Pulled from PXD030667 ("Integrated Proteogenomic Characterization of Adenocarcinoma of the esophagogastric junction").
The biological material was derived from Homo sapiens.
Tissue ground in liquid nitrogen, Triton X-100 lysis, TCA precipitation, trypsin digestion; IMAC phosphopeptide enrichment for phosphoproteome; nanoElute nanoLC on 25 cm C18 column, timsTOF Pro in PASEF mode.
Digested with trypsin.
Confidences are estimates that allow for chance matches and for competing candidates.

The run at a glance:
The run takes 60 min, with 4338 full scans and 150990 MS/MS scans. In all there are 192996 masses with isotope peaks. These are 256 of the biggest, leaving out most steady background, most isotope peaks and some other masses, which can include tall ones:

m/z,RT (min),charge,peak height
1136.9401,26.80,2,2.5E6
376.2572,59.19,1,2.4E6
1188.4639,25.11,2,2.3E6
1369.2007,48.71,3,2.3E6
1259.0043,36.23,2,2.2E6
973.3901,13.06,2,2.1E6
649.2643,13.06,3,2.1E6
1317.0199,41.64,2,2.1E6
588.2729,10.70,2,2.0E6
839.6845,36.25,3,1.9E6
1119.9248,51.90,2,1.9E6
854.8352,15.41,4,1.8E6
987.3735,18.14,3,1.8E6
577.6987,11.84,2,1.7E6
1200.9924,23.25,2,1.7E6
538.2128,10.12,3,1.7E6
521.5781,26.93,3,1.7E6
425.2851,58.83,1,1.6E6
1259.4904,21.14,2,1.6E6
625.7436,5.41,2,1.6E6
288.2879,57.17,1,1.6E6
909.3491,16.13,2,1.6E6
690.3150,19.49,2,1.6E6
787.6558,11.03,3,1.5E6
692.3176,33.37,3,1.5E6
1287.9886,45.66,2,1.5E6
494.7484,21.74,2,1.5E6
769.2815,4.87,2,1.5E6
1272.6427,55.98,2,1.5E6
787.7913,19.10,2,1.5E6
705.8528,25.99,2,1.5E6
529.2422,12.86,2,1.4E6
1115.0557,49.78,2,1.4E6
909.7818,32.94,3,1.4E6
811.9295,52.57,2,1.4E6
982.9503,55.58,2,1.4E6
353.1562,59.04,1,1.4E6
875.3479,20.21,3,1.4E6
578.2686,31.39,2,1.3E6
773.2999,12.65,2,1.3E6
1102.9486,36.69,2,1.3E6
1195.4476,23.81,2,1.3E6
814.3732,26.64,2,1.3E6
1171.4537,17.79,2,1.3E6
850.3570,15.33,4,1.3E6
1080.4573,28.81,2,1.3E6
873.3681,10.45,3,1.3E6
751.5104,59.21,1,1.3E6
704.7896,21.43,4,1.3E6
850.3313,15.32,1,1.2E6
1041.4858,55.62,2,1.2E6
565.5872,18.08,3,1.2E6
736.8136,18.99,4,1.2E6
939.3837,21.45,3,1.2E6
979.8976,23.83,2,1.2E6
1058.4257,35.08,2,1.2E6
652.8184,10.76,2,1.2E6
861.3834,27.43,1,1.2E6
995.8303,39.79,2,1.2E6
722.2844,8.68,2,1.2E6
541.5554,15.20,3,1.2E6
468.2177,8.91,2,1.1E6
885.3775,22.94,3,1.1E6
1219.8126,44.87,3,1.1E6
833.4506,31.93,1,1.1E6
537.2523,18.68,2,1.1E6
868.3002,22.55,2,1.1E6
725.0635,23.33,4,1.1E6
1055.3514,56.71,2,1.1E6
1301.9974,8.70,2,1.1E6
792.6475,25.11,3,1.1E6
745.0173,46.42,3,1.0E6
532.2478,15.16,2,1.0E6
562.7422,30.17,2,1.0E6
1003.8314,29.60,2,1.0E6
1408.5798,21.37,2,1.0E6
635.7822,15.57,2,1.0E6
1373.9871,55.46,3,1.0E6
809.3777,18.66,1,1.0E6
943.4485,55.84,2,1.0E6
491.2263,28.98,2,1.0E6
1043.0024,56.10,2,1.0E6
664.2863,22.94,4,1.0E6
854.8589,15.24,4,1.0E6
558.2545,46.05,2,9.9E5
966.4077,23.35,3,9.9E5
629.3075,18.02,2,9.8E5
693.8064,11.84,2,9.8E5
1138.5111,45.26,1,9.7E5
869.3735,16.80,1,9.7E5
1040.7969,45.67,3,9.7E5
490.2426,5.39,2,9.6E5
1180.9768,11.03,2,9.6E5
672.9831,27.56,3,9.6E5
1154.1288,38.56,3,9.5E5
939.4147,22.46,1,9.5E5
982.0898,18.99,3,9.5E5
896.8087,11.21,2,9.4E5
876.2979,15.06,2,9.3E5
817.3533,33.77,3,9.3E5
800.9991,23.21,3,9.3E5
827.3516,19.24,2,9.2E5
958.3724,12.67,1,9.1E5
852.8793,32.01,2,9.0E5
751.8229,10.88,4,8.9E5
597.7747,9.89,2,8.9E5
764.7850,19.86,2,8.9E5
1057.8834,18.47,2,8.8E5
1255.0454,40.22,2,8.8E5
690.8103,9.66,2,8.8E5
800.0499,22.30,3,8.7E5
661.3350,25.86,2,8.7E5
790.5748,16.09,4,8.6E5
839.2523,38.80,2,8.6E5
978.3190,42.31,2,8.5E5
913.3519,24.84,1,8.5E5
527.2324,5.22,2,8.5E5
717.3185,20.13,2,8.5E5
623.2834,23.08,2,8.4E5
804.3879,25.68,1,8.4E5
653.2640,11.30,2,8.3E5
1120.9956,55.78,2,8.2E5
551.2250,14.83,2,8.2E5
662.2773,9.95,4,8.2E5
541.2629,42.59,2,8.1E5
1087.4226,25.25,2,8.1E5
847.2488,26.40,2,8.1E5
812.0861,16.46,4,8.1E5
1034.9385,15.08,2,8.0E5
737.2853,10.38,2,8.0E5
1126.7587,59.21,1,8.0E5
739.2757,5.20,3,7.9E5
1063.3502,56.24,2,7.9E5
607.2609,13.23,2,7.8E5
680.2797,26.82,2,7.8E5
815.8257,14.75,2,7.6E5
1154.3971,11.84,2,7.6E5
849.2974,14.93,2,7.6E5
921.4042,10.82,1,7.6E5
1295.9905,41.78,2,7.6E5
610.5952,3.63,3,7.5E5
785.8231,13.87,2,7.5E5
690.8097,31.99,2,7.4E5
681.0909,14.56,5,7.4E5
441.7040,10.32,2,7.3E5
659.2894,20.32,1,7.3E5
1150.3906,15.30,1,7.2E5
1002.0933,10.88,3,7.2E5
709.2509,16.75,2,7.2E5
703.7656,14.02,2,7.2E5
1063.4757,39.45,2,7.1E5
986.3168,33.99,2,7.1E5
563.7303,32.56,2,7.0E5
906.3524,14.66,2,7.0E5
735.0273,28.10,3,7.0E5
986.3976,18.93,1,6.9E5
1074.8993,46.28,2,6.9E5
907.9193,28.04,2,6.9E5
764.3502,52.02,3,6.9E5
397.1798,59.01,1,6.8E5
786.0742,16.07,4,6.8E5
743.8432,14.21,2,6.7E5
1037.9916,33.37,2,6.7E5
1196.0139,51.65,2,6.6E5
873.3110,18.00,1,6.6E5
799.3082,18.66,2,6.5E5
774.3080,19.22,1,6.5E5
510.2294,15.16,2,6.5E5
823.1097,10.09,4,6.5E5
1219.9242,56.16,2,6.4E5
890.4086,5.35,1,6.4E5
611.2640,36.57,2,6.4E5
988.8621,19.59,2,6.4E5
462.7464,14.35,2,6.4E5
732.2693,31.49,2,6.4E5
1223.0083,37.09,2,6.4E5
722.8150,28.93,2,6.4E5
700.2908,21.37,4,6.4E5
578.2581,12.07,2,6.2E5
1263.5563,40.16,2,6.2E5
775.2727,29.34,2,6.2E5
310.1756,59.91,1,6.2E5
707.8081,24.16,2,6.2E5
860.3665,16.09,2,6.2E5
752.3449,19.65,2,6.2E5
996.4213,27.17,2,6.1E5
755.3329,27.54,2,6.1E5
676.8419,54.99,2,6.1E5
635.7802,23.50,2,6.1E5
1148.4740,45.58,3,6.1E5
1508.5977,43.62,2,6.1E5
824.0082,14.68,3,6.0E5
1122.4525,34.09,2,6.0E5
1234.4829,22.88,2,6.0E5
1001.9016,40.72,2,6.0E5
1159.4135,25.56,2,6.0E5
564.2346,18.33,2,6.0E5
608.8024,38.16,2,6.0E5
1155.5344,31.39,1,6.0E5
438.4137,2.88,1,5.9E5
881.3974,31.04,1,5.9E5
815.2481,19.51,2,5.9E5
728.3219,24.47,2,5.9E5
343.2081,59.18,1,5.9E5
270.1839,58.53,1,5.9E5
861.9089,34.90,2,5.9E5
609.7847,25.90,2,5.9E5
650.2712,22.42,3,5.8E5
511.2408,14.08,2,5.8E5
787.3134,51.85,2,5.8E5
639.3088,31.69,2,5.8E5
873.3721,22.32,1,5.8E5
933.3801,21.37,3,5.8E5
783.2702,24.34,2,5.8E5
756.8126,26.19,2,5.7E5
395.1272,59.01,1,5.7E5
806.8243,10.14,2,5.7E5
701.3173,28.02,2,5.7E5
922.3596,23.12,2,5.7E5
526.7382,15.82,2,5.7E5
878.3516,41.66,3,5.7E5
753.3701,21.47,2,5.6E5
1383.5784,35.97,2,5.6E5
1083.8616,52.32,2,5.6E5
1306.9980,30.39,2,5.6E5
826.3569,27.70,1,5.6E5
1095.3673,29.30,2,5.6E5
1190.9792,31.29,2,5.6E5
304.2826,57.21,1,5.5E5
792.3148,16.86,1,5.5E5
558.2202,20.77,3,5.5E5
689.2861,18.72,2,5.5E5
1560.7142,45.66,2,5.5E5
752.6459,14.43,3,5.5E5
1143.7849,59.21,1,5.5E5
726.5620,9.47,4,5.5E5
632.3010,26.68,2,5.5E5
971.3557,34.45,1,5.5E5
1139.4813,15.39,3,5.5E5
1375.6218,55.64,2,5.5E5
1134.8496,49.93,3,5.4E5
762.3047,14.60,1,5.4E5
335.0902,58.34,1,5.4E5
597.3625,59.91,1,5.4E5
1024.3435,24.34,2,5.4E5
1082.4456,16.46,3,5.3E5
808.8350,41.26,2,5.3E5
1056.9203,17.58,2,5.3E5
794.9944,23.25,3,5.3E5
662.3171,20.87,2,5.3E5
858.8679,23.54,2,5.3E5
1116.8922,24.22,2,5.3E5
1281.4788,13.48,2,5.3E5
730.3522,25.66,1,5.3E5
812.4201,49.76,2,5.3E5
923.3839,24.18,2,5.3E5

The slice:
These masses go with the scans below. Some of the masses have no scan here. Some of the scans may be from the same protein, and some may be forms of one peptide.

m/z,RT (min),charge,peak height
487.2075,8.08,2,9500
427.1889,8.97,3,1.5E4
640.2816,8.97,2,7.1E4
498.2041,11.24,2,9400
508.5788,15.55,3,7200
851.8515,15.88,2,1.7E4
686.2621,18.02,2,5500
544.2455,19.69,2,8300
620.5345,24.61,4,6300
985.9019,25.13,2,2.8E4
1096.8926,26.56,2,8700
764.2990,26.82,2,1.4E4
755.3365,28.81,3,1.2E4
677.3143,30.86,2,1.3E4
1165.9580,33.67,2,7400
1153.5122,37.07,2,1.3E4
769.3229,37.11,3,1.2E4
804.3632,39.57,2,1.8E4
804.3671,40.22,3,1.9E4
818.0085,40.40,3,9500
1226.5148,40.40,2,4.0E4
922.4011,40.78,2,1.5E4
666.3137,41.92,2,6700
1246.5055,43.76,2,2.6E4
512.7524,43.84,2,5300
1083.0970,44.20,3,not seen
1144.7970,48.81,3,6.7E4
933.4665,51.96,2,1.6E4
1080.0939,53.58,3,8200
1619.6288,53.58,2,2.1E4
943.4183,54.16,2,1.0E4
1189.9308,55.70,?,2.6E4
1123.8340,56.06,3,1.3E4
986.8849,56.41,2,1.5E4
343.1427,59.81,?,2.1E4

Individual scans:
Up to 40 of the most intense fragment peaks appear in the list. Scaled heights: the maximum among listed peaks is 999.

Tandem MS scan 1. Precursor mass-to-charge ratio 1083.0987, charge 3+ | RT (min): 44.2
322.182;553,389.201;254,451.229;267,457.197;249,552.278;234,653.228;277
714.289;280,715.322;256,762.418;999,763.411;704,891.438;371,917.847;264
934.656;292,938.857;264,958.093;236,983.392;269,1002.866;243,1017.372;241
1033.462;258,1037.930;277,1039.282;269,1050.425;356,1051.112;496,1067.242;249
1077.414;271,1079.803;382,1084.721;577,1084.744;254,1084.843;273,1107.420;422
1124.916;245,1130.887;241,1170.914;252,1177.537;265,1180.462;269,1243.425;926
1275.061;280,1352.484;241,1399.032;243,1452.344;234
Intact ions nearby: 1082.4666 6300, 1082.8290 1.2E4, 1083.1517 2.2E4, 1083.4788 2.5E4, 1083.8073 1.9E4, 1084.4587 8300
Peak identities: 322.182 (y2+ +FR); 451.229 (y3+ +E); 552.278 (y4+ +T); 762.418 (y6+ +PI); 1243.425 (b21++); 1399.032 (b24++ +PIT); 714.289 (b6-H3PO4+); 1050.425 (parent-H3PO4+++); 1077.414 (parent-NH3+++)
Leading candidate: EEES(ph)KEPVADEEEEDSDDDVEPITEFR
Match confidence: 35%
Other possibilities: EEESKEPVADEEEEDS(ph)DDDVEPITEFR, 25%; another sequence or form, 40%
Positional isomers that this scan does not fully resolve.
From: Methylosome subunit pICln (CLNS1A, P54105), if the peptide is right

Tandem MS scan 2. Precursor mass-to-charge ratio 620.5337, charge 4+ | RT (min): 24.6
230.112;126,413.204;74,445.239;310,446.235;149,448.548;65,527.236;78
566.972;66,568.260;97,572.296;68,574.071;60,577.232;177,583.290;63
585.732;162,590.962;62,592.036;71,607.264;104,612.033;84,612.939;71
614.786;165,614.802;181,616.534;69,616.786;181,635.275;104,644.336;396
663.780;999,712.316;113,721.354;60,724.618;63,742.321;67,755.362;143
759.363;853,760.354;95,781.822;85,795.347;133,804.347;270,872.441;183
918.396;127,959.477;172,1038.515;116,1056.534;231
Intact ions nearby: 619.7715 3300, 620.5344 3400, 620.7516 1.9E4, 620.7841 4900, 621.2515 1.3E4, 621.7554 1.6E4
Peak identities: 445.239 (y4+); 644.336 (y6+ +AQ); 759.363 (y7+ +D); 872.441 (y8+ +L); 959.477 (y9+ +S); 1056.534 (y10+ +P); 585.732 (b9++); 635.275 (b10++ +V); 663.780 (b11++ +G); 712.316 (b12++ +P); 804.347 (b14++ +PS); 918.396 (b16++ +LD); 1038.515 (y10-H2O+); 577.232 (b9-NH3++); 614.802 (b11-H3PO4++); 755.362 (b14-H3PO4++); 795.347 (b14-H2O++); 413.204 (int. PSLD)
Leading candidate: RQLS(ph)HDHESVGPPSLDAQPNSK
Match confidence: 60%
Other possibilities: RQLSHDHES(ph)VGPPSLDAQPNSK, 25%
Positional isomers that this scan does not fully resolve.
From: Rho GTPase-activating protein 21 (ARHGAP21, Q5T5U3)

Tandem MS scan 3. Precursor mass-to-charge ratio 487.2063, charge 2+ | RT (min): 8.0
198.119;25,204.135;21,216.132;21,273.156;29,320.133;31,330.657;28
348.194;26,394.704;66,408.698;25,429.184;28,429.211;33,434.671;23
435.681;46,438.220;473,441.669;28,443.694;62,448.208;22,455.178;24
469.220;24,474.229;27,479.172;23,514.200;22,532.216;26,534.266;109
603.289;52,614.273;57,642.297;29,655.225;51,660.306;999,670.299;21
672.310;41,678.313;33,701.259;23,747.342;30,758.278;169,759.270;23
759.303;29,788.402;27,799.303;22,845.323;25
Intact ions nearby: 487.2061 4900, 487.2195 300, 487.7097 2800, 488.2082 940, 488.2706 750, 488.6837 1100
Peak identities: 204.135 (y2+ +GK); 348.194 (y4+ +GS); 534.266 (y5+ +W); 701.259 (y6+ +S(ph)); 758.278 (y7+ +G); 443.694 (y8++ +K); 216.132 (b2+ +SK); 273.156 (b3+ +G); 603.289 (y6-H3PO4+); 660.306 (y7-H3PO4+); 330.657 (y7-H3PO4++); 788.402 (y8-H3PO4+); 394.704 (y8-H3PO4++); 672.310 (b7-H3PO4+); 438.220 (parent-H3PO4++)
Leading candidate: SKGS(ph)WGSGK
Match confidence: 98%
From: Rho GTPase-activating protein 21 (ARHGAP21, Q5T5U3)

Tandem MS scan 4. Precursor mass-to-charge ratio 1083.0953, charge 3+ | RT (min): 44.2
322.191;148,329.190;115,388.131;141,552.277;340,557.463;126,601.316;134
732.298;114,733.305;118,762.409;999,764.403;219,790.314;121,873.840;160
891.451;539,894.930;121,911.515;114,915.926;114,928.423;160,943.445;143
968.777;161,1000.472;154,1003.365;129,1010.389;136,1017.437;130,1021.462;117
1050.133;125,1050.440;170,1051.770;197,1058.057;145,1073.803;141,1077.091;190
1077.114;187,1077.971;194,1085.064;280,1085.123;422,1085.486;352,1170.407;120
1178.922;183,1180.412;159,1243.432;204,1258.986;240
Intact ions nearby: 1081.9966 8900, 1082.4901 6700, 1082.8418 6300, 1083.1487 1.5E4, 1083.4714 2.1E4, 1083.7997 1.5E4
Peak identities: 322.191 (y2+ +FR); 552.277 (y4+ +TE); 762.409 (y6+ +PI); 891.451 (y7+ +E); 873.840 (y14++); 388.131 (b3+ +EEE); 732.298 (b6+ +SKE); 928.423 (b8+ +PV); 1178.922 (b20++); 1243.432 (b21++ +E); 1170.407 (b20-NH3++); 1050.440 (parent-H3PO4+++); 1077.091 (parent-H2O+++)
Leading candidate: EEESKEPVADEEEEDS(ph)DDDVEPITEFR
Match confidence: 90%
From: Methylosome subunit pICln (CLNS1A, P54105)

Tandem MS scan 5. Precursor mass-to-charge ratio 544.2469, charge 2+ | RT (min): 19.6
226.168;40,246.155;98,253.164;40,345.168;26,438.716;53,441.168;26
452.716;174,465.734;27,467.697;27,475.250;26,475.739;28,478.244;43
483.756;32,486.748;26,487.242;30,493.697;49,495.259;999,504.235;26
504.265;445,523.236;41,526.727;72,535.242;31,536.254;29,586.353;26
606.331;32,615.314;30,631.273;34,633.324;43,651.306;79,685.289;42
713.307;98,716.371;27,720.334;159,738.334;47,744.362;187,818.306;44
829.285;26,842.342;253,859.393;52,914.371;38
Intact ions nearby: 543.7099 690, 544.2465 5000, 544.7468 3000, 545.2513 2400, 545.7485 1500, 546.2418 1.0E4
Peak identities: 246.155 (y2+ +AR); 504.235 (y4+ +EE); 651.306 (y5+ +F); 818.306 (y6+ +S(ph)); 713.307 (b5+); 842.342 (b6+ +E); 720.334 (y6-H3PO4+); 438.716 (y7-H3PO4++); 253.164 (b2-NH3+); 744.362 (b6-H3PO4+); 495.259 (parent-H3PO4++); 535.242 (parent-H2O++)
Leading candidate: IRS(ph)FEEAR
Match confidence: 99%
From: Serine/threonine-protein phosphatase 2B catalytic subunit gamma isoform (PPP3CC, P48454)

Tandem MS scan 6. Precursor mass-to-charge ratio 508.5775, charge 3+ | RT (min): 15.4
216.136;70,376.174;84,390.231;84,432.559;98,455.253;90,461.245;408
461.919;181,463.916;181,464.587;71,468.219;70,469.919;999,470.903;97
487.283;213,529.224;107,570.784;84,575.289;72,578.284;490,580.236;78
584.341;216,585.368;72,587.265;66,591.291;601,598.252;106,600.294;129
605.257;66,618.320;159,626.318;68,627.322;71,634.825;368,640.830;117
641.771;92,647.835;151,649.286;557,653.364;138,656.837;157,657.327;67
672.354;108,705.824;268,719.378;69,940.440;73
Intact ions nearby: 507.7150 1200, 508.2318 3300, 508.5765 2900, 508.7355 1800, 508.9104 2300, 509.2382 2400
Peak identities: 390.231 (y3+ +KDK); 487.283 (y4+ +P); 584.341 (y5+ +P); 376.174 (y6++ +S(ph)); 649.286 (y11++); 705.824 (y12++ +L); 672.354 (b6+); 653.364 (y6-H3PO4+); 600.294 (y11-H3PO4++); 656.837 (y12-H3PO4++)
Leading candidate: LLSKDDTS(ph)PPKDK
Match confidence: 95%
From: Rho GTPase-activating protein 21 (ARHGAP21, Q5T5U3)

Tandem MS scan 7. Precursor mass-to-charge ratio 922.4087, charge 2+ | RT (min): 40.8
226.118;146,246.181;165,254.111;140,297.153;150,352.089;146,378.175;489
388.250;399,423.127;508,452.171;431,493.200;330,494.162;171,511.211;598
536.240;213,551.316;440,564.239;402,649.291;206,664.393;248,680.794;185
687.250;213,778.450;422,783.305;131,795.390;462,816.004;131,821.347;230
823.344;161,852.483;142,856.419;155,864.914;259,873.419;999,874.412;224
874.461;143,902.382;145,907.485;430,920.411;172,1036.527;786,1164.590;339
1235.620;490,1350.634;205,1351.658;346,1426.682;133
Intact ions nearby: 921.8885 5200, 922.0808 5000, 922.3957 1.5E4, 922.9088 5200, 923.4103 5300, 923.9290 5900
Peak identities: 246.181 (y2+ +VK); 388.250 (y4+ +AA); 551.316 (y5+ +Y); 664.393 (y6+ +L); 778.450 (y7+ +N); 907.485 (y8+ +E); 1036.527 (y9+ +E); 1164.590 (y10+ +Q); 1235.620 (y11+ +A); 1350.634 (y12+ +D); 795.390 (y15++ +PAA); 352.089 (b3+ +SS(ph)P); 423.127 (b4+ +A); 494.162 (b5+ +A); 254.111 (b3-H3PO4+); 511.211 (b6-H3PO4+); 873.419 (parent-H3PO4++)
Leading candidate: SS(ph)PAADAQEENLYAAVK
Match confidence: 85%
Other possibilities: S(ph)SPAADAQEENLYAAVK, 10%
Positional isomers that this scan does not fully resolve.
From: Leukocyte immunoglobulin-like receptor subfamily B member 1 (LILRB1, Q8NHL6) (or a close relative)

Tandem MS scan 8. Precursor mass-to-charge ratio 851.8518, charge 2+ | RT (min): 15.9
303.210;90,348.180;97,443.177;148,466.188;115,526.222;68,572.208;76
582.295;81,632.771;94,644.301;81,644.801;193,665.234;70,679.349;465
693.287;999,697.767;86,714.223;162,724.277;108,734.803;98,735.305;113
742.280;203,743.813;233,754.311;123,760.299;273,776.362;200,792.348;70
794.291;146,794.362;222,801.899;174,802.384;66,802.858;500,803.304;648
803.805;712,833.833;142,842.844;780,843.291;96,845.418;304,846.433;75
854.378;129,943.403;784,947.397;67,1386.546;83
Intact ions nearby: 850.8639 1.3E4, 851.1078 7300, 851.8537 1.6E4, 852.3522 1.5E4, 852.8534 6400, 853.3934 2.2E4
Peak identities: 582.295 (y5+); 679.349 (y6+ +P); 943.403 (y8+ +PS(ph)); 693.287 (y12++); 743.813 (y13++ +T); 760.299 (b7+); 845.418 (y8-H3PO4+); 644.301 (y12-H3PO4++); 734.803 (y13-H2O++); 735.305 (y13-NH3++); 742.280 (b7-H2O+); 802.858 (parent-H3PO4++); 842.844 (parent-H2O++); 443.177 (int. PSEE)
Leading candidate: ESTPSEEPS(ph)PPHNSK
Match confidence: 90%
From: Rho GTPase-activating protein 21 (ARHGAP21, Q5T5U3)

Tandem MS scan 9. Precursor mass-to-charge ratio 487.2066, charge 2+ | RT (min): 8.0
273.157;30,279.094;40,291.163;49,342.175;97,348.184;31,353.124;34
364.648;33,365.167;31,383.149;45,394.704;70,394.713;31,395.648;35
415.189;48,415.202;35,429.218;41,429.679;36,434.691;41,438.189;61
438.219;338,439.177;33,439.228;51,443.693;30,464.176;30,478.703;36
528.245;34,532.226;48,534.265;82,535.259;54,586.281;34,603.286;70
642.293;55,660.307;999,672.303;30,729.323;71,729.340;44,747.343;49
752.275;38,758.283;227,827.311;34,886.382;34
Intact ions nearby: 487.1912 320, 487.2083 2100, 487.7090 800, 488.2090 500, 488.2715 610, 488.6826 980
The same precursor as scan 3 and at about the same time. Shared peaks include scan 3's b3+, y4+, y5+, y7+ and y8++.
Peak identities: 291.163 (y3+ +SGK); 348.184 (y4+ +G); 534.265 (y5+ +W); 758.283 (y7+ +GS(ph)); 886.382 (y8+ +K); 443.693 (y8++); 273.157 (b3+ +SKG); 827.311 (b8+); 603.286 (y6-H3PO4+); 660.307 (y7-H3PO4+); 394.704 (y8-H3PO4++); 434.691 (y8-H2O++); 342.175 (b4-H3PO4+); 672.303 (b7-H3PO4+); 752.275 (b7-H2O+); 729.340 (b8-H3PO4+); 365.167 (b8-H3PO4++); 438.219 (parent-H3PO4++); 478.703 (parent-NH3++)
Leading candidate: SKGS(ph)WGSGK
Match confidence: 99%
From: Rho GTPase-activating protein 21 (ARHGAP21, Q5T5U3)

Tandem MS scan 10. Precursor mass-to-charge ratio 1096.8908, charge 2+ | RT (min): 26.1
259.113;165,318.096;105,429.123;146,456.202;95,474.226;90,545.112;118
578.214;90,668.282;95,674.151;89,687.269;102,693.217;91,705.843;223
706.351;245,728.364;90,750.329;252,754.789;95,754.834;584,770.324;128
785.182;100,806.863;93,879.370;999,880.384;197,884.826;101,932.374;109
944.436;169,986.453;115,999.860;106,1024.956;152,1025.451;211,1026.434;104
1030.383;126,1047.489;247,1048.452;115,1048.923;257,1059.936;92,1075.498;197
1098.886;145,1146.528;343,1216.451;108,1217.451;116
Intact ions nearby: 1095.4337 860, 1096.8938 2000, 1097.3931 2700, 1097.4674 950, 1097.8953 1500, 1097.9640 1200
Peak identities: 545.112 (y4+); 674.151 (y5+ +E); 750.329 (b6+); 879.370 (b7+ +E); 1075.498 (b9+ +PV); 1146.528 (b10+ +A); 1030.383 (b17++); 318.096 (y3-H3PO4+); 785.182 (y6-H2O+); 1216.451 (y11-H3PO4+); 1217.451 (y11-H3PO4+ isotope)
Leading candidate: FEEESKEPVADEEEEDS(ph)D
Match confidence: 90%
From: Methylosome subunit pICln (CLNS1A, P54105)

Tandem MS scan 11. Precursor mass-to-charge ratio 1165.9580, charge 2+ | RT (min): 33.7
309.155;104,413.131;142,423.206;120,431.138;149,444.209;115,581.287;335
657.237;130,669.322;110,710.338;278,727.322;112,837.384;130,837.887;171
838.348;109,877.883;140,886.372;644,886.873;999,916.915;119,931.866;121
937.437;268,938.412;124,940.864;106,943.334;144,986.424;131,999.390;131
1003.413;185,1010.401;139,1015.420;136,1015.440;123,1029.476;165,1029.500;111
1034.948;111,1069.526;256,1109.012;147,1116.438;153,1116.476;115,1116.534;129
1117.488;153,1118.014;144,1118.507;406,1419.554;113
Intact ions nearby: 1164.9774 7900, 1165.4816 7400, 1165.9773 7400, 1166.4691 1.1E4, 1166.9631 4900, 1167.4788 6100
Peak identities: 581.287 (y5+); 710.338 (y6+ +E); 1419.554 (y12+); 886.372 (y16++); 1015.420 (y18++ +EE); 431.138 (b4+); 657.237 (b6+ +EP); 999.390 (b10+); 837.384 (y16-H3PO4++); 413.131 (b4-H2O+); 837.887 (y16-H3PO4++ isotope); 886.873 (y16++ isotope)
Leading candidate: EDGEEPPGTSQTS(ph)PEEFTDAK
Match confidence: 75%
Other possibilities: EDGEEPPGTSQT(ph)SPEEFTDAK, 10%; another sequence or form, 15%
Positional isomers that this scan does not fully resolve.
From: U3 small nucleolar RNA-associated protein 25 homolog (UTP25, Q68CQ4)

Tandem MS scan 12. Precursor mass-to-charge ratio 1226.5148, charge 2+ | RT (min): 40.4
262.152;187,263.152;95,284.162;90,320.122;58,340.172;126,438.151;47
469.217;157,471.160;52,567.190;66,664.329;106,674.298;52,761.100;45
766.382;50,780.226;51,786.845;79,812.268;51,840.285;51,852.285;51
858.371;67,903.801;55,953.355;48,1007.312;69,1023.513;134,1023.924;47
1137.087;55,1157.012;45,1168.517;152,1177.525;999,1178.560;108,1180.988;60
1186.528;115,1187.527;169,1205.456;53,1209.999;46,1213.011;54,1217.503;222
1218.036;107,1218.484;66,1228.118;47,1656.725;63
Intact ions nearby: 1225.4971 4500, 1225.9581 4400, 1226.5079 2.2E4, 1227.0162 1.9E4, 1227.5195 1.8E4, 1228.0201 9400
Peak identities: 262.152 (y2+ +SR); 664.329 (y6+); 438.151 (b3+ +RNS(ph)); 567.190 (b4+ +E); 840.285 (b7+ +GSE); 953.355 (b8+ +L); 340.172 (b3-H3PO4+); 469.217 (b4-H3PO4+); 1177.525 (parent-H3PO4++); 1217.503 (parent-H2O++)
Leading candidate: RNS(ph)EGSELSC(cam)TEGSLTSSLDSR
Match confidence: 90%
From: Rho GTPase-activating protein 21 (ARHGAP21, Q5T5U3)

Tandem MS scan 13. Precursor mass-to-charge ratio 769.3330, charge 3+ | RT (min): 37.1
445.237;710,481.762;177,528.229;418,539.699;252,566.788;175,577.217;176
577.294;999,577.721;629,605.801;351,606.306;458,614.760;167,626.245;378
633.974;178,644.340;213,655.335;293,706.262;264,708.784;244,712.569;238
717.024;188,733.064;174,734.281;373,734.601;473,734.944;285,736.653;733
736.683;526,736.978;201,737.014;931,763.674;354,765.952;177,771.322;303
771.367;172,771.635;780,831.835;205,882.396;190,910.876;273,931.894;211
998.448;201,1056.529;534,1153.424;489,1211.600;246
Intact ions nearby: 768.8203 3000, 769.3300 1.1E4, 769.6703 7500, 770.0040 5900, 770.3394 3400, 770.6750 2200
Peak identities: 445.237 (y4+); 644.340 (y6+ +AQ); 1056.529 (y10+); 577.294 (y11++ +P); 605.801 (y12++ +G); 655.335 (y13++ +V); 1153.424 (b10+); 577.217 (b10++); 831.835 (b15++); 539.699 (b9-H2O++); 528.229 (b10-H3PO4++); 708.784 (b13-H2O++); 882.396 (b17-H3PO4++); 736.683 (parent-H3PO4+++); 763.674 (parent-NH3+++); 606.306 (y12++ isotope); 737.014 (parent-H3PO4+++ isotope)
Leading candidate: (pyro)-QLS(ph)HDHESVGPPSLDAQPNSK
Match confidence: 70%
Other possibilities: (pyro)-QLSHDHES(ph)VGPPSLDAQPNSK, 20%
Positional isomers that this scan does not fully resolve.
From: Rho GTPase-activating protein 21 (ARHGAP21, Q5T5U3)

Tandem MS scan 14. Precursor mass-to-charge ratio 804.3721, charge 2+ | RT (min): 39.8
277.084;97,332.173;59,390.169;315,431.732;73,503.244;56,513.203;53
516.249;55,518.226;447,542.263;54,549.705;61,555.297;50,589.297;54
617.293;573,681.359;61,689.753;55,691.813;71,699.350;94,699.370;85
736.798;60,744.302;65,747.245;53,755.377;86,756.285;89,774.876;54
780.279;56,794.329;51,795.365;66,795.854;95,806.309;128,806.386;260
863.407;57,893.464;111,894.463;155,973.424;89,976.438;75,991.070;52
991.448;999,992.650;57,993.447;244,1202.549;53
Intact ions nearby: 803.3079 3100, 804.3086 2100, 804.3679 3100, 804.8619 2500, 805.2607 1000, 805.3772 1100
Peak identities: 991.448 (y9+); 277.084 (b2+ +M(ox)E); 390.169 (b3+ +I); 518.226 (b4+ +Q); 617.293 (b5+ +V); 699.370 (y7-H3PO4+); 893.464 (y9-H3PO4+); 589.297 (a5+); 755.377 (parent-H3PO4++); 795.365 (parent-H2O++); 795.854 (parent-NH3++)
Leading candidate: M(ox)EIQVPPS(ph)PTDVAK
Match confidence: 80%
Other possibilities: M(ox)EIQVPPSPT(ph)DVAK, 10%
Positional isomers that this scan does not fully resolve.
From: Rho GTPase-activating protein 21 (ARHGAP21, Q5T5U3)

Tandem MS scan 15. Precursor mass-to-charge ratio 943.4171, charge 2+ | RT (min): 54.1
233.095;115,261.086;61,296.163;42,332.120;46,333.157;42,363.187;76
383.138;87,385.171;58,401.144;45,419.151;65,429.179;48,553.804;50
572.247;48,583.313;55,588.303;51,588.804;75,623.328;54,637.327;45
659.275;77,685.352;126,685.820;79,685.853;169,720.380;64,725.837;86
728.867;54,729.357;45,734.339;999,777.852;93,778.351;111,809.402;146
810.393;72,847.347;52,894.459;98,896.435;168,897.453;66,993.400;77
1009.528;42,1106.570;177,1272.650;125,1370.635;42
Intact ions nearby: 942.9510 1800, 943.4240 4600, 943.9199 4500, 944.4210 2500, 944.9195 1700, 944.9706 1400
Peak identities: 363.187 (y3+ +DTK); 623.328 (y5+ +FL); 809.402 (y7+ +GE); 896.435 (y8+ +S); 1009.528 (y9+ +L); 1106.570 (y10+ +P); 1370.635 (y12+ +PS(ph)); 685.820 (y12++); 734.339 (y13++ +P); 777.852 (y14++ +S); 261.086 (b2+ +EM); 588.303 (y11-H3PO4++); 1272.650 (y12-H3PO4+); 685.352 (y13-H3PO4++); 725.837 (y13-NH3++); 728.867 (y14-H3PO4++); 401.144 (b4-H2O+); 233.095 (a2+); 572.247 (int. PPS(ph)PL); 659.275 (int. PPS(ph)PLS); 685.853 (y13-H3PO4++ isotope); 778.351 (y14++ isotope)
Leading candidate: EMASPPS(ph)PLSGEFLDTK
Match confidence: 99%
From: Leukocyte immunoglobulin-like receptor subfamily B member 1 (LILRB1, Q8NHL6) (or a close relative)

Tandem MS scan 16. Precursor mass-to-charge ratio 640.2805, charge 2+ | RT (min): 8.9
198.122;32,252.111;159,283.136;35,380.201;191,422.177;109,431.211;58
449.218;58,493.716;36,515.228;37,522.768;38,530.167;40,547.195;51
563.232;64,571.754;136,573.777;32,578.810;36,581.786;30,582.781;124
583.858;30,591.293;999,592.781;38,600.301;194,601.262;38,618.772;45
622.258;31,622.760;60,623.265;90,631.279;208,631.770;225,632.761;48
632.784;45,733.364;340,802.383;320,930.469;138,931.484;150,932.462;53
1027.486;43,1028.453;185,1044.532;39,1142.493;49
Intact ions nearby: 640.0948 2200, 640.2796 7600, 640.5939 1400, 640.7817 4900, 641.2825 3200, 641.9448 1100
Peak identities: 422.177 (y3+ +SC(cam)R); 733.364 (y6+ +PTL); 1028.453 (y8+ +KS(ph)); 1142.493 (y9+ +N); 571.754 (y9++); 252.111 (b2+ +HN); 380.201 (b3+ +K); 547.195 (b4+ +S(ph)); 802.383 (y7-H3PO4+); 930.469 (y8-H3PO4+); 1044.532 (y9-H3PO4+); 522.768 (y9-H3PO4++); 563.232 (y9-NH3++); 449.218 (b4-H3PO4+); 530.167 (b4-NH3+); 591.293 (parent-H3PO4++); 631.279 (parent-H2O++); 631.770 (parent-NH3++)
Leading candidate: HNKS(ph)PTLSC(cam)R
Match confidence: 99%
From: Rho GTPase-activating protein 21 (ARHGAP21, Q5T5U3)

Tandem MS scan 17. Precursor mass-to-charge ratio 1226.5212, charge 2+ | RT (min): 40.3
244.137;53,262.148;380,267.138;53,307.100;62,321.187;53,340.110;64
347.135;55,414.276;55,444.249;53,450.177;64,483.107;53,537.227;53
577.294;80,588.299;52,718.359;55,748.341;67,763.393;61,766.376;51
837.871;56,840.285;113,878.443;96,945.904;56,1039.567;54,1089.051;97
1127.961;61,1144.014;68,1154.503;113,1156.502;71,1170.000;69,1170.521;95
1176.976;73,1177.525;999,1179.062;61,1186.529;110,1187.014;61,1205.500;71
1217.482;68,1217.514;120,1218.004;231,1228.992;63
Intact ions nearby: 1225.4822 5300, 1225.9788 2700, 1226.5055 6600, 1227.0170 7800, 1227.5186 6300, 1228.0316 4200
Peak identities: 262.148 (y2+ +SR); 577.294 (y5+ +SLD); 878.443 (y8+ +LTS); 840.285 (b7+); 244.137 (y2-H2O+); 748.341 (y7-NH3+); 945.904 (y17-H2O++); 1177.525 (parent-H3PO4++); 1217.514 (parent-H2O++); 1218.004 (parent-NH3++)
Leading candidate: RNSEGS(ph)ELSC(cam)TEGSLTSSLDSR
Match confidence: 25%
Other possibilities: RNS(ph)EGSELSC(cam)TEGSLTSSLDSR, 20%; another sequence or form, 55%
Positional isomers that this scan does not fully resolve.
From: Rho GTPase-activating protein 21 (ARHGAP21, Q5T5U3), if the peptide is right

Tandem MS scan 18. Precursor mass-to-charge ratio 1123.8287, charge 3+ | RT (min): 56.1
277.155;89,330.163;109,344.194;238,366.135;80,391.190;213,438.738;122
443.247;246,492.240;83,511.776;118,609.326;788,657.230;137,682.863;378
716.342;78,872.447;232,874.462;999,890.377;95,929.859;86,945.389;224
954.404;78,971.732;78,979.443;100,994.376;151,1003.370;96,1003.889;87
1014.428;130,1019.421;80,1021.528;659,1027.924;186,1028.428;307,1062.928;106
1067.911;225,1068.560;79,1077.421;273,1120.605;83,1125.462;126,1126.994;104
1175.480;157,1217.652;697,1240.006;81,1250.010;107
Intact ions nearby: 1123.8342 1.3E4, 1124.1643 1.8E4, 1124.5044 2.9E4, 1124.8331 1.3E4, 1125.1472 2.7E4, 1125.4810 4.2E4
Peak identities: 391.190 (y3+ +SER); 492.240 (y4+ +T); 874.462 (y8+); 1021.528 (y9+ +F); 1120.605 (y10+ +V); 1217.652 (y11+ +P); 609.326 (y11++); 682.863 (y12++ +F); 330.163 (b3+ +SEL); 443.247 (b4+ +I); 716.342 (b7+ +SEG); 872.447 (b8+ +R); 1068.560 (b10+ +PV); 1003.370 (b17++); 1125.462 (b19++ +FP); 929.859 (b16-H2O++); 954.404 (b17-H3PO4++); 994.376 (b17-H2O++); 1027.924 (b18-H3PO4++); 1067.911 (b18-H2O++); 1240.006 (b21-NH3++); 344.194 (int. FPV); 1028.428 (b18-H3PO4++ isotope)
Leading candidate: SELISEGRPVETDS(ph)ES(ph)EFPVFPTALTSER
Match confidence: 35%
Other possibilities: SELISEGRPVET(ph)DS(ph)ESEFPVFPTALTSER, 30%; SELISEGRPVET(ph)DSES(ph)EFPVFPTALTSER, 20%
Positional isomers that this scan does not fully resolve.
From: Rho GTPase-activating protein 21 (ARHGAP21, Q5T5U3)

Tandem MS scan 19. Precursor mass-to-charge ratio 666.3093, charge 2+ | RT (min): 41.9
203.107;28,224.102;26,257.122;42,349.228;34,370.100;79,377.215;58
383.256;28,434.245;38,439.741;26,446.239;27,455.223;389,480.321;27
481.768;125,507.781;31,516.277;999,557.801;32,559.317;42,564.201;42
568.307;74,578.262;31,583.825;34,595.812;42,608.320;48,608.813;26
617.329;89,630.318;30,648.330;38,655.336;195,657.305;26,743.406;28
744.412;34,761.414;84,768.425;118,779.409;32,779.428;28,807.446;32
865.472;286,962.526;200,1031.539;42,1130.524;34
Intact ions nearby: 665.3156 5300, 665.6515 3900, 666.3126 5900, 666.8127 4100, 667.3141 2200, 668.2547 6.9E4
Peak identities: 257.122 (y2+ +TH); 455.223 (y4+ +PT); 568.307 (y5+ +I); 655.336 (y6+ +S); 768.425 (y7+ +L); 865.472 (y8+ +P); 962.526 (y9+ +P); 481.768 (y9++); 203.107 (b2+ +TT); 370.100 (b3+ +S(ph)); 564.201 (b5+ +PP); 1031.539 (y10-H3PO4+); 516.277 (y10-H3PO4++); 779.428 (b8-H3PO4+); 617.329 (parent-H3PO4++); 657.305 (parent-H2O++)
Leading candidate: TTS(ph)PPLSIPTTH
Match confidence: 98%
From: Rho GTPase-activating protein 21 (ARHGAP21, Q5T5U3)

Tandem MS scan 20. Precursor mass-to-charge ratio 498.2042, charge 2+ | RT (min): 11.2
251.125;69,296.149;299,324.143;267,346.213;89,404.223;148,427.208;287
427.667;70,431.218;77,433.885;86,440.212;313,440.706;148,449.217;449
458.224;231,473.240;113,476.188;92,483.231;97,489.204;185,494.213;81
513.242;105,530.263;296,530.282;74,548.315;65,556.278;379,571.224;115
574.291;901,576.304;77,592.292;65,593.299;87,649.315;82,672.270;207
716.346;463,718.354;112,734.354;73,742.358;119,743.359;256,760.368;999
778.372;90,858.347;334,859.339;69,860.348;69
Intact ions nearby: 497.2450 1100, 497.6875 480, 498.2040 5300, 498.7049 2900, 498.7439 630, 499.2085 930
Peak identities: 404.223 (y3+ +TQR); 571.224 (y4+ +S(ph)); 672.270 (y5+ +T); 858.347 (y6+ +W); 324.143 (b2+ +HW); 473.240 (y4-H3PO4+); 574.291 (y5-H3PO4+); 760.368 (y6-H3PO4+); 494.213 (b4-H3PO4+); 296.149 (a2+); 449.217 (parent-H3PO4++); 489.204 (parent-H2O++)
Leading candidate: HWTS(ph)TQR
Match confidence: 95%
From: Leukocyte immunoglobulin-like receptor subfamily B member 1 (LILRB1, Q8NHL6) (or a close relative)

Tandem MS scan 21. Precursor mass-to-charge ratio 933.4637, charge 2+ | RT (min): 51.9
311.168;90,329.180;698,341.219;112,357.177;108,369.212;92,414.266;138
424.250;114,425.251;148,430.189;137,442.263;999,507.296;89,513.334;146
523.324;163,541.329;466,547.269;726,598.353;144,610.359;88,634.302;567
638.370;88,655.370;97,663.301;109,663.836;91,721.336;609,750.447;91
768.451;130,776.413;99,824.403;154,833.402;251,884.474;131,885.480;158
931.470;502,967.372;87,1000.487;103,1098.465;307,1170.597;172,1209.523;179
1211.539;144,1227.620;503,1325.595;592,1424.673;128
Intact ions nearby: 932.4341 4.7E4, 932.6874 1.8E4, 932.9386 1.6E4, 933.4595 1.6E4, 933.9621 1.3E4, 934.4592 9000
Peak identities: no assignments
Leading candidate: no reliable match

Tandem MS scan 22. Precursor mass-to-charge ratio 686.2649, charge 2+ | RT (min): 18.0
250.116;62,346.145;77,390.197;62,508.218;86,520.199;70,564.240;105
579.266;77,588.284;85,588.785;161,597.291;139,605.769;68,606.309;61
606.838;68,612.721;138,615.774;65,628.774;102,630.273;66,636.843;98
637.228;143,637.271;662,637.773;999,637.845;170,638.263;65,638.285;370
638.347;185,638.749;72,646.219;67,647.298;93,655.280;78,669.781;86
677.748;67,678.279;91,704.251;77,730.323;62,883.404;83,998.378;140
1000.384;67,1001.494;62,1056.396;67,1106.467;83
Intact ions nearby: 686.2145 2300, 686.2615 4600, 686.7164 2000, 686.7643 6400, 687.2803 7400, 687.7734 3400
Peak identities: 390.197 (y4+); 612.721 (y11++); 998.378 (y10-H3PO4+); 1056.396 (b10-H3PO4+); 637.271 (parent-H3PO4++); 677.748 (parent-NH3++); 637.773 (parent-H3PO4++ isotope)
Leading candidate: FKS(ph)DS(ph)GSLGDAK
Match confidence: 40%
Other possibilities: FKS(ph)DSGS(ph)LGDAK, 30%; FKSDS(ph)GS(ph)LGDAK, 10%; another sequence or form, 20%
Positional isomers that this scan does not fully resolve.
From: Rho GTPase-activating protein 21 (ARHGAP21, Q5T5U3)

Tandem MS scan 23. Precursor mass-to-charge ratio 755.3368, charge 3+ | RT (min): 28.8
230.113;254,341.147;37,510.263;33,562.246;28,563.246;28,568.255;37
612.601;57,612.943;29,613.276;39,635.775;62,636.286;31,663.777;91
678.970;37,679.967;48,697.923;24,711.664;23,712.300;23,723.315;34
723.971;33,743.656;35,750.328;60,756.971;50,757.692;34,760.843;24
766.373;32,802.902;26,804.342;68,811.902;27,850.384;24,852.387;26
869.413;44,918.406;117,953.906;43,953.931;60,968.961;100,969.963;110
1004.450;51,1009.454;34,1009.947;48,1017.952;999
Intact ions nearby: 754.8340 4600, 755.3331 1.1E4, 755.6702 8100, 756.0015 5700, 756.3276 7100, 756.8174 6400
Peak identities: 230.113 (y2+ +PN); 663.777 (b11++); 712.300 (b12++ +P); 760.843 (b13++ +P); 804.342 (b14++ +S); 918.406 (b16++ +LD); 953.931 (b17++ +A); 1017.952 (b18++ +Q); 341.147 (y3-NH3+); 811.902 (b15-H3PO4++); 852.387 (b15-NH3++); 869.413 (b16-H3PO4++); 968.961 (b18-H3PO4++); 1009.454 (b18-NH3++); 1009.947 (b18-NH3++ isotope)
Leading candidate: RQLSHDHES(ph)VGPPSLDAQPN
Match confidence: 45%
Other possibilities: RQLS(ph)HDHESVGPPSLDAQPN, 40%; another sequence or form, 15%
Positional isomers that this scan does not fully resolve.
From: Rho GTPase-activating protein 21 (ARHGAP21, Q5T5U3)

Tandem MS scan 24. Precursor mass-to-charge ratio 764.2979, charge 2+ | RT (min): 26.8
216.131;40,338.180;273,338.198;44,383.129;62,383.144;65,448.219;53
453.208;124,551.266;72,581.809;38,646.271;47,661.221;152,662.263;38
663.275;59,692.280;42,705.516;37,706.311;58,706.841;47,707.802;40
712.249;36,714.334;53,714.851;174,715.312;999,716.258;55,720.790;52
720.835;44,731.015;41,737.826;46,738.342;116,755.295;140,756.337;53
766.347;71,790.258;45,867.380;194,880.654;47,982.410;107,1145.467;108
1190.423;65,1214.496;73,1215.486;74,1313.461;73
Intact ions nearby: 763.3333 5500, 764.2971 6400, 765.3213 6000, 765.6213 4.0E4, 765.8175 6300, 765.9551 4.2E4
Peak identities: 338.180 (y2+ +YR); 453.208 (y3+ +D); 738.342 (y6+ +GLD); 867.380 (y7+ +E); 982.410 (y8+ +D); 1145.467 (y9+ +Y); 720.790 (y11++ +KS(ph)); 216.131 (b2+ +SK); 383.129 (b3+ +S(ph)); 661.221 (b5+ +YD); 790.258 (b6+ +E); 1190.423 (b10+); 1214.496 (y10-H3PO4+); 448.219 (b4-H3PO4+); 692.280 (b6-H3PO4+); 715.312 (parent-H3PO4++); 755.295 (parent-H2O++)
Leading candidate: SKS(ph)YDEGLDDYR
Match confidence: 98%
From: Rho GTPase-activating protein 21 (ARHGAP21, Q5T5U3)

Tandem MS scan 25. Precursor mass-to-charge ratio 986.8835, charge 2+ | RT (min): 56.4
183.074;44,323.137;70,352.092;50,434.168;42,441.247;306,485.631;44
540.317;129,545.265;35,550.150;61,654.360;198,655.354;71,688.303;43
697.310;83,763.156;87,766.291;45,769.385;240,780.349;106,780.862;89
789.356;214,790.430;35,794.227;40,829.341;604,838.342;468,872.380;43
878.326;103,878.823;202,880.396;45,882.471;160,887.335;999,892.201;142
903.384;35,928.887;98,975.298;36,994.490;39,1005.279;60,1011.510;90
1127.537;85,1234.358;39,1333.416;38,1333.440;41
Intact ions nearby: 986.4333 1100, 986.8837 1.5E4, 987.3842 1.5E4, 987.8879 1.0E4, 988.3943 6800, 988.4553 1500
Peak identities: 441.247 (y3+ +FFK); 540.317 (y4+ +V); 654.360 (y5+ +N); 769.385 (y6+ +D); 882.471 (y7+ +L); 1011.510 (y8+ +E); 887.335 (y14++); 994.490 (y8-NH3+); 838.342 (y14-H3PO4++); 878.326 (y14-H2O++); 878.823 (y14-NH3++); 183.074 (b2-NH3+); 352.092 (int. PSS(ph)); 763.156 (int. PSS(ph)S(ph)ED)
Leading candidate: AQPSS(ph)S(ph)EDELDNVFFK
Match confidence: 40%
Other possibilities: AQPS(ph)SS(ph)EDELDNVFFK, 30%; AQPS(ph)S(ph)SEDELDNVFFK, 20%
Positional isomers that this scan does not fully resolve.
From: Rho GTPase-activating protein 21 (ARHGAP21, Q5T5U3)

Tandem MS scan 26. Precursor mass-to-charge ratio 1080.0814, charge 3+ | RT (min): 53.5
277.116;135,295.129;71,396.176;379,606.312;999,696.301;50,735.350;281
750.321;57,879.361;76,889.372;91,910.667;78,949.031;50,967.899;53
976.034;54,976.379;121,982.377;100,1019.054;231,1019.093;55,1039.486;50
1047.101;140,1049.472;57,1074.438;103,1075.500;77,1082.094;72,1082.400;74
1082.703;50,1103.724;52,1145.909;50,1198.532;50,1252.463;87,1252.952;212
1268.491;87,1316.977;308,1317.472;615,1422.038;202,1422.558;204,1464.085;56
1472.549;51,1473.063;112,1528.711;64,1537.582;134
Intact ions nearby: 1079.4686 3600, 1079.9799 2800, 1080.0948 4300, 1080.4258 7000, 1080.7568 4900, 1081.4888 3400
Relative to scan 10, this peptide measures about 1045.46 Da heavier. Recurring here: that scan's b6+, b7+ and b9+.
Peak identities: 295.129 (y2+ +EF); 396.176 (y3+ +T); 606.312 (y5+ +PI); 735.350 (y6+ +E); 277.116 (b2+ +FE); 750.321 (b6+); 879.361 (b7+ +E); 1075.500 (b9+ +PV); 889.372 (b15++); 1252.463 (b21++); 1316.977 (b22++ +E); 1422.038 (b24++ +PI); 1472.549 (b25++ +T); 1473.063 (y25-NH3++); 1537.582 (y26-NH3++); 1317.472 (b22++ isotope)
Leading candidate: FEEESKEPVADEEEEDS(ph)DDDVEPITEF
Match confidence: 90%
From: Methylosome subunit pICln (CLNS1A, P54105)

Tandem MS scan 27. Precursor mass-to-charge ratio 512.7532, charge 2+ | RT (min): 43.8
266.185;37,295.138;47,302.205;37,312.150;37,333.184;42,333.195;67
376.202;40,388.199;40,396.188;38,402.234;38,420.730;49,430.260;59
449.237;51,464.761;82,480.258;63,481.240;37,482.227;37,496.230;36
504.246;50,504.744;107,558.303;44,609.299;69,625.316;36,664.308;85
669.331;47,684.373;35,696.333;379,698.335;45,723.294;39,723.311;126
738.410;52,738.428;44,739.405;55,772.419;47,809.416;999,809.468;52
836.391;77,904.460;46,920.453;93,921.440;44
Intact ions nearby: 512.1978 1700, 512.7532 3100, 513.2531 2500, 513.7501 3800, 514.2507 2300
Peak identities: 333.195 (y2+ +WK); 480.258 (y3+ +F); 609.299 (y4+ +E); 696.333 (y5+ +S); 809.416 (y6+ +L); 920.453 (y7-NH3+); 312.150 (b3-NH3+); 504.246 (parent-NH3++)
Leading candidate: SQLSEFWK
Match confidence: 95%
From: Cathepsin E (CTSE, P14091)

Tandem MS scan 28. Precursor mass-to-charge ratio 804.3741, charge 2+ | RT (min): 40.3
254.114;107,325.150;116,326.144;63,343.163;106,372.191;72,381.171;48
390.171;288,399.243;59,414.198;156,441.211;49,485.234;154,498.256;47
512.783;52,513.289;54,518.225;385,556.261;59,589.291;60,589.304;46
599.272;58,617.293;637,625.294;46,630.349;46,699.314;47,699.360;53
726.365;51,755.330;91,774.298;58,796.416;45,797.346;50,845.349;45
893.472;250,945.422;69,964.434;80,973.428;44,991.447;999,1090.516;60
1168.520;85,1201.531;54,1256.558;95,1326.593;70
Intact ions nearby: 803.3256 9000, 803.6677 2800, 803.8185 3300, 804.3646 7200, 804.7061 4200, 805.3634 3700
Peak identities: 630.349 (y6+); 797.346 (y7+ +S(ph)); 991.447 (y9+ +PP); 1090.516 (y10+ +V); 390.171 (b3+ +M(ox)EI); 518.225 (b4+ +Q); 617.293 (b5+ +V); 699.360 (y7-H3PO4+); 796.416 (y8-H3PO4+); 893.472 (y9-H3PO4+); 973.428 (y9-H2O+); 1201.531 (y11-NH3+); 1326.593 (b12-CH4SO+); 589.304 (a5+)
Leading candidate: M(ox)EIQVPPS(ph)PTDVAK
Match confidence: 90%
From: Rho GTPase-activating protein 21 (ARHGAP21, Q5T5U3)

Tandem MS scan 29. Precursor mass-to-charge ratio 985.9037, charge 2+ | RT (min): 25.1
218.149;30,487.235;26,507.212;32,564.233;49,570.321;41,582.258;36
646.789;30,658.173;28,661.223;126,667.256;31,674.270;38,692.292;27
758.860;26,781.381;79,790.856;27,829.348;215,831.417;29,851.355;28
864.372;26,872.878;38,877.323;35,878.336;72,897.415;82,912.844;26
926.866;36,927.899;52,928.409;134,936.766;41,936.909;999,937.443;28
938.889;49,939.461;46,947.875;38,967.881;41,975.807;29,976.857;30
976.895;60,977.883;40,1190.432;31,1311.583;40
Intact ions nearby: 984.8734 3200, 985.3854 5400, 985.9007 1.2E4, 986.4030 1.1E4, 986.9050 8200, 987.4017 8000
Relative to scan 24, this peptide measures about 443.21 Da heavier. Recurring here: scan 24's b5+ and b10+. Shifted by that mass: scan 24's y2+ to 781.381 (y6+ here).
Peak identities: 218.149 (y2+ +AK); 781.381 (y6+); 878.336 (y14++); 661.223 (b5+); 1190.432 (b10+); 877.323 (b14++); 912.844 (b15++ +A); 646.789 (y11-H2O++); 829.348 (y14-H3PO4++); 692.292 (b6-H3PO4+); 936.909 (parent-H3PO4++); 976.895 (parent-H2O++)
Leading candidate: SKS(ph)YDEGLDDYREDAK
Match confidence: 70%
Other possibilities: SKSY(ph)DEGLDDYREDAK, 20%
Positional isomers that this scan does not fully resolve.
From: Rho GTPase-activating protein 21 (ARHGAP21, Q5T5U3)

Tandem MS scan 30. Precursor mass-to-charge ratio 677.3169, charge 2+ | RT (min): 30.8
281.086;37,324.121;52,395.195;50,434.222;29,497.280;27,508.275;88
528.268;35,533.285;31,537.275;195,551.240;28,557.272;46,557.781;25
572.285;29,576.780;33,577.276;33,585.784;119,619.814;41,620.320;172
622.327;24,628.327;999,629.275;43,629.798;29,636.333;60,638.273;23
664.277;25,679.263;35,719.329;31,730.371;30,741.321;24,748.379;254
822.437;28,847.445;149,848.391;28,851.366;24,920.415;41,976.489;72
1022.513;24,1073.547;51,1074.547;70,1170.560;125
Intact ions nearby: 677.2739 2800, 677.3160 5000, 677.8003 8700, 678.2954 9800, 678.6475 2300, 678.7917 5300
Peak identities: 434.222 (y4+); 533.285 (y5+ +V); 620.320 (y6+ +S); 748.379 (y7+ +Q); 847.445 (y8+ +V); 976.489 (y9+ +E); 1073.547 (y10+ +P); 537.275 (y10++); 281.086 (b2+ +LS(ph)); 920.415 (b8+); 730.371 (y7-H2O+); 528.268 (y10-H2O++); 508.275 (b5-H3PO4+); 636.333 (b6-H3PO4+); 822.437 (b8-H3PO4+); 1022.513 (b10-H3PO4+); 628.327 (parent-H3PO4++)
Leading candidate: LS(ph)PEVQSVAESK
Match confidence: 99%
From: Rho GTPase-activating protein 21 (ARHGAP21, Q5T5U3)

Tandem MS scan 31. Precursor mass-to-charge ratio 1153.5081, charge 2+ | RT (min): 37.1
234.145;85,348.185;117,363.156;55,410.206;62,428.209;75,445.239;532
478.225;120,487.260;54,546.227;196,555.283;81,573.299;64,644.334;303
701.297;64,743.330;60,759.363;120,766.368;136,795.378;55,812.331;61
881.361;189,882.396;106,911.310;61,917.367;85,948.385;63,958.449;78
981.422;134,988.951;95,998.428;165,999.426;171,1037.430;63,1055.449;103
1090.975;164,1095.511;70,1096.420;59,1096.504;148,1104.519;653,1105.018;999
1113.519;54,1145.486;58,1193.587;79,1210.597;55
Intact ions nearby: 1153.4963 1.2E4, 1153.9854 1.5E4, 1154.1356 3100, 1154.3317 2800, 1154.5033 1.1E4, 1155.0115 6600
Peak identities: 234.145 (y2+ +SK); 348.185 (y3+ +N); 445.239 (y4+ +P); 573.299 (y5+ +Q); 644.334 (y6+ +A); 759.363 (y7+ +D); 1210.597 (y12+); 1096.420 (b9+); 428.209 (y4-NH3+); 555.283 (y5-H2O+); 1193.587 (y12-NH3+); 546.227 (b5-H3PO4+); 812.331 (b7-H3PO4+); 998.428 (b9-H3PO4+); 1055.449 (b10-H3PO4+); 882.396 (b17-H3PO4++); 1104.519 (parent-H3PO4++); 999.426 (b9-H3PO4+ isotope); 1105.018 (parent-H3PO4++ isotope)
Leading candidate: (pyro)-QLS(ph)HDHESVGPPSLDAQPNSK
Match confidence: 50%
Other possibilities: (pyro)-QLSHDHES(ph)VGPPSLDAQPNSK, 35%; (pyro)-QLSHDHESVGPPS(ph)LDAQPNSK, 10%
Positional isomers that this scan does not fully resolve.
From: Rho GTPase-activating protein 21 (ARHGAP21, Q5T5U3)

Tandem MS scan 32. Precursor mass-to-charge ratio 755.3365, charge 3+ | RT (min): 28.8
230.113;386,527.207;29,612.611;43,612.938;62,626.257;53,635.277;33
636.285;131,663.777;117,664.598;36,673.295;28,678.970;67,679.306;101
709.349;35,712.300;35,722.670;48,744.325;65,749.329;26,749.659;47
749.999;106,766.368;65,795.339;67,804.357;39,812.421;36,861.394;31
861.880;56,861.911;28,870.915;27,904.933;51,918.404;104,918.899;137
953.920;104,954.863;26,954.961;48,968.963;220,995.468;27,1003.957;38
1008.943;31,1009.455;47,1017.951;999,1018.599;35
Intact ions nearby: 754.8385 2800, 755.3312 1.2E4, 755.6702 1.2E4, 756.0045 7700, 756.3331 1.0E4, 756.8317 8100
Peak identities: 230.113 (y2+ +PN); 995.468 (y10+); 635.277 (b10++); 663.777 (b11++ +G); 712.300 (b12++ +P); 804.357 (b14++ +PS); 918.404 (b16++ +LD); 953.920 (b17++ +A); 1017.951 (b18++ +Q); 527.207 (y5-NH3+); 626.257 (b10-H2O++); 795.339 (b14-H2O++); 904.933 (b17-H3PO4++); 968.963 (b18-H3PO4++); 1008.943 (b18-H2O++); 1009.455 (b18-NH3++); 722.670 (parent-H3PO4+++); 749.329 (parent-H2O+++); 749.659 (parent-NH3+++); 749.999 (parent-NH3+++ isotope); 918.899 (b16++ isotope)
Leading candidate: RQLSHDHES(ph)VGPPSLDAQPN
Match confidence: 60%
Other possibilities: RQLS(ph)HDHESVGPPSLDAQPN, 25%; another sequence or form, 15%
Positional isomers that this scan does not fully resolve.
From: Rho GTPase-activating protein 21 (ARHGAP21, Q5T5U3)

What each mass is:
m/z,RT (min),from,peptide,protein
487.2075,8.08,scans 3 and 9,SKGS(ph)WGSGK,ARHGAP21
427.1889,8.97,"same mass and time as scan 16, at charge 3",HNKS(ph)PTLSC(cam)R,ARHGAP21
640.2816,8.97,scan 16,HNKS(ph)PTLSC(cam)R,ARHGAP21
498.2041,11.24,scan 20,HWTS(ph)TQR,LILRB1 (or a close relative)
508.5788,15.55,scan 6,LLSKDDTS(ph)PPKDK,ARHGAP21
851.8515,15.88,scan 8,ESTPSEEPS(ph)PPHNSK,ARHGAP21
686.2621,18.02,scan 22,FKS(ph)DS(ph)GSLGDAK (site uncertain),ARHGAP21
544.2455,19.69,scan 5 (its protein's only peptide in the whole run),IRS(ph)FEEAR,PPP3CC (rests on one peptide)
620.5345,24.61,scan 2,RQLS(ph)HDHESVGPPSLDAQPNSK (site uncertain),ARHGAP21
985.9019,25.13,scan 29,SKS(ph)YDEGLDDYREDAK (site uncertain),ARHGAP21
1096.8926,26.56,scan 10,FEEESKEPVADEEEEDS(ph)D,CLNS1A
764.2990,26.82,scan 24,SKS(ph)YDEGLDDYR,ARHGAP21
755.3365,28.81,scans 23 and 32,RQLSHDHES(ph)VGPPSLDAQPN (site uncertain),ARHGAP21
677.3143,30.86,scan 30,LS(ph)PEVQSVAESK,ARHGAP21
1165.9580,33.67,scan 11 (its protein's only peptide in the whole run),EDGEEPPGTSQTS(ph)PEEFTDAK (site uncertain),UTP25 (rests on one peptide)
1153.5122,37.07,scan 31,(pyro)-QLS(ph)HDHESVGPPSLDAQPNSK (site uncertain),ARHGAP21
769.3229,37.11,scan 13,(pyro)-QLS(ph)HDHESVGPPSLDAQPNSK (site uncertain),ARHGAP21
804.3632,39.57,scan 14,M(ox)EIQVPPS(ph)PTDVAK (site uncertain),ARHGAP21
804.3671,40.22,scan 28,M(ox)EIQVPPS(ph)PTDVAK,ARHGAP21
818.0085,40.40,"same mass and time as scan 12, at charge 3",RNS(ph)EGSELSC(cam)TEGSLTSSLDSR,ARHGAP21
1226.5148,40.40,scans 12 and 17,RNS(ph)EGSELSC(cam)TEGSLTSSLDSR,ARHGAP21
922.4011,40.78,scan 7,SS(ph)PAADAQEENLYAAVK (site uncertain),LILRB1 (or a close relative)
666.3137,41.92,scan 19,TTS(ph)PPLSIPTTH,ARHGAP21
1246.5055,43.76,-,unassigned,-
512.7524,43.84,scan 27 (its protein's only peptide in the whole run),SQLSEFWK,CTSE (rests on one peptide)
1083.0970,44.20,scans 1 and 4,EEESKEPVADEEEEDS(ph)DDDVEPITEFR,CLNS1A
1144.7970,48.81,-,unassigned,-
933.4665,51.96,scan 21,unassigned,-
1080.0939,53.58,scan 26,FEEESKEPVADEEEEDS(ph)DDDVEPITEF,CLNS1A
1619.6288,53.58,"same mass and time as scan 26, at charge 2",FEEESKEPVADEEEEDS(ph)DDDVEPITEF,CLNS1A
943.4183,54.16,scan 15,EMASPPS(ph)PLSGEFLDTK,LILRB1 (or a close relative)
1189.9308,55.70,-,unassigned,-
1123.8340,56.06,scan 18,SELISEGRPVETDS(ph)ES(ph)EFPVFPTALTSER (site uncertain),ARHGAP21
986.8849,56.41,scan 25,AQPSS(ph)S(ph)EDELDNVFFK (site uncertain),ARHGAP21
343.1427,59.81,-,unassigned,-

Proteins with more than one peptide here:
- Scans 2, 3, 6, 8, 9, 12, 13, 14, 16, 18, 19, 22, 23, 24, 25, 28, 29, 30, 31 and 32: 16 peptides of Rho GTPase-activating protein 21 (ARHGAP21, Q5T5U3). These scans cover residues 246-259, 317-328, 854-875, 879-894, 1108-1120, 1393-1401, 1428-1443, 1496-1520, 1604-1615, 1624-1652, 1667-1688 and 1711-1722 of its 1958 residues. Scan 17 may belong here too.
- Scans 4, 10 and 26: 3 peptides of Methylosome subunit pICln (CLNS1A, P54105). These scans cover residues 86-113 of its 237 residues. Scan 1 may belong here too.
- Scans 7, 15 and 20: 3 peptides of Leukocyte immunoglobulin-like receptor subfamily B member 1 (LILRB1, Q8NHL6). These scans cover residues 491-497, 521-537 and 573-589 of its 650 residues. Each could also come from a close relative.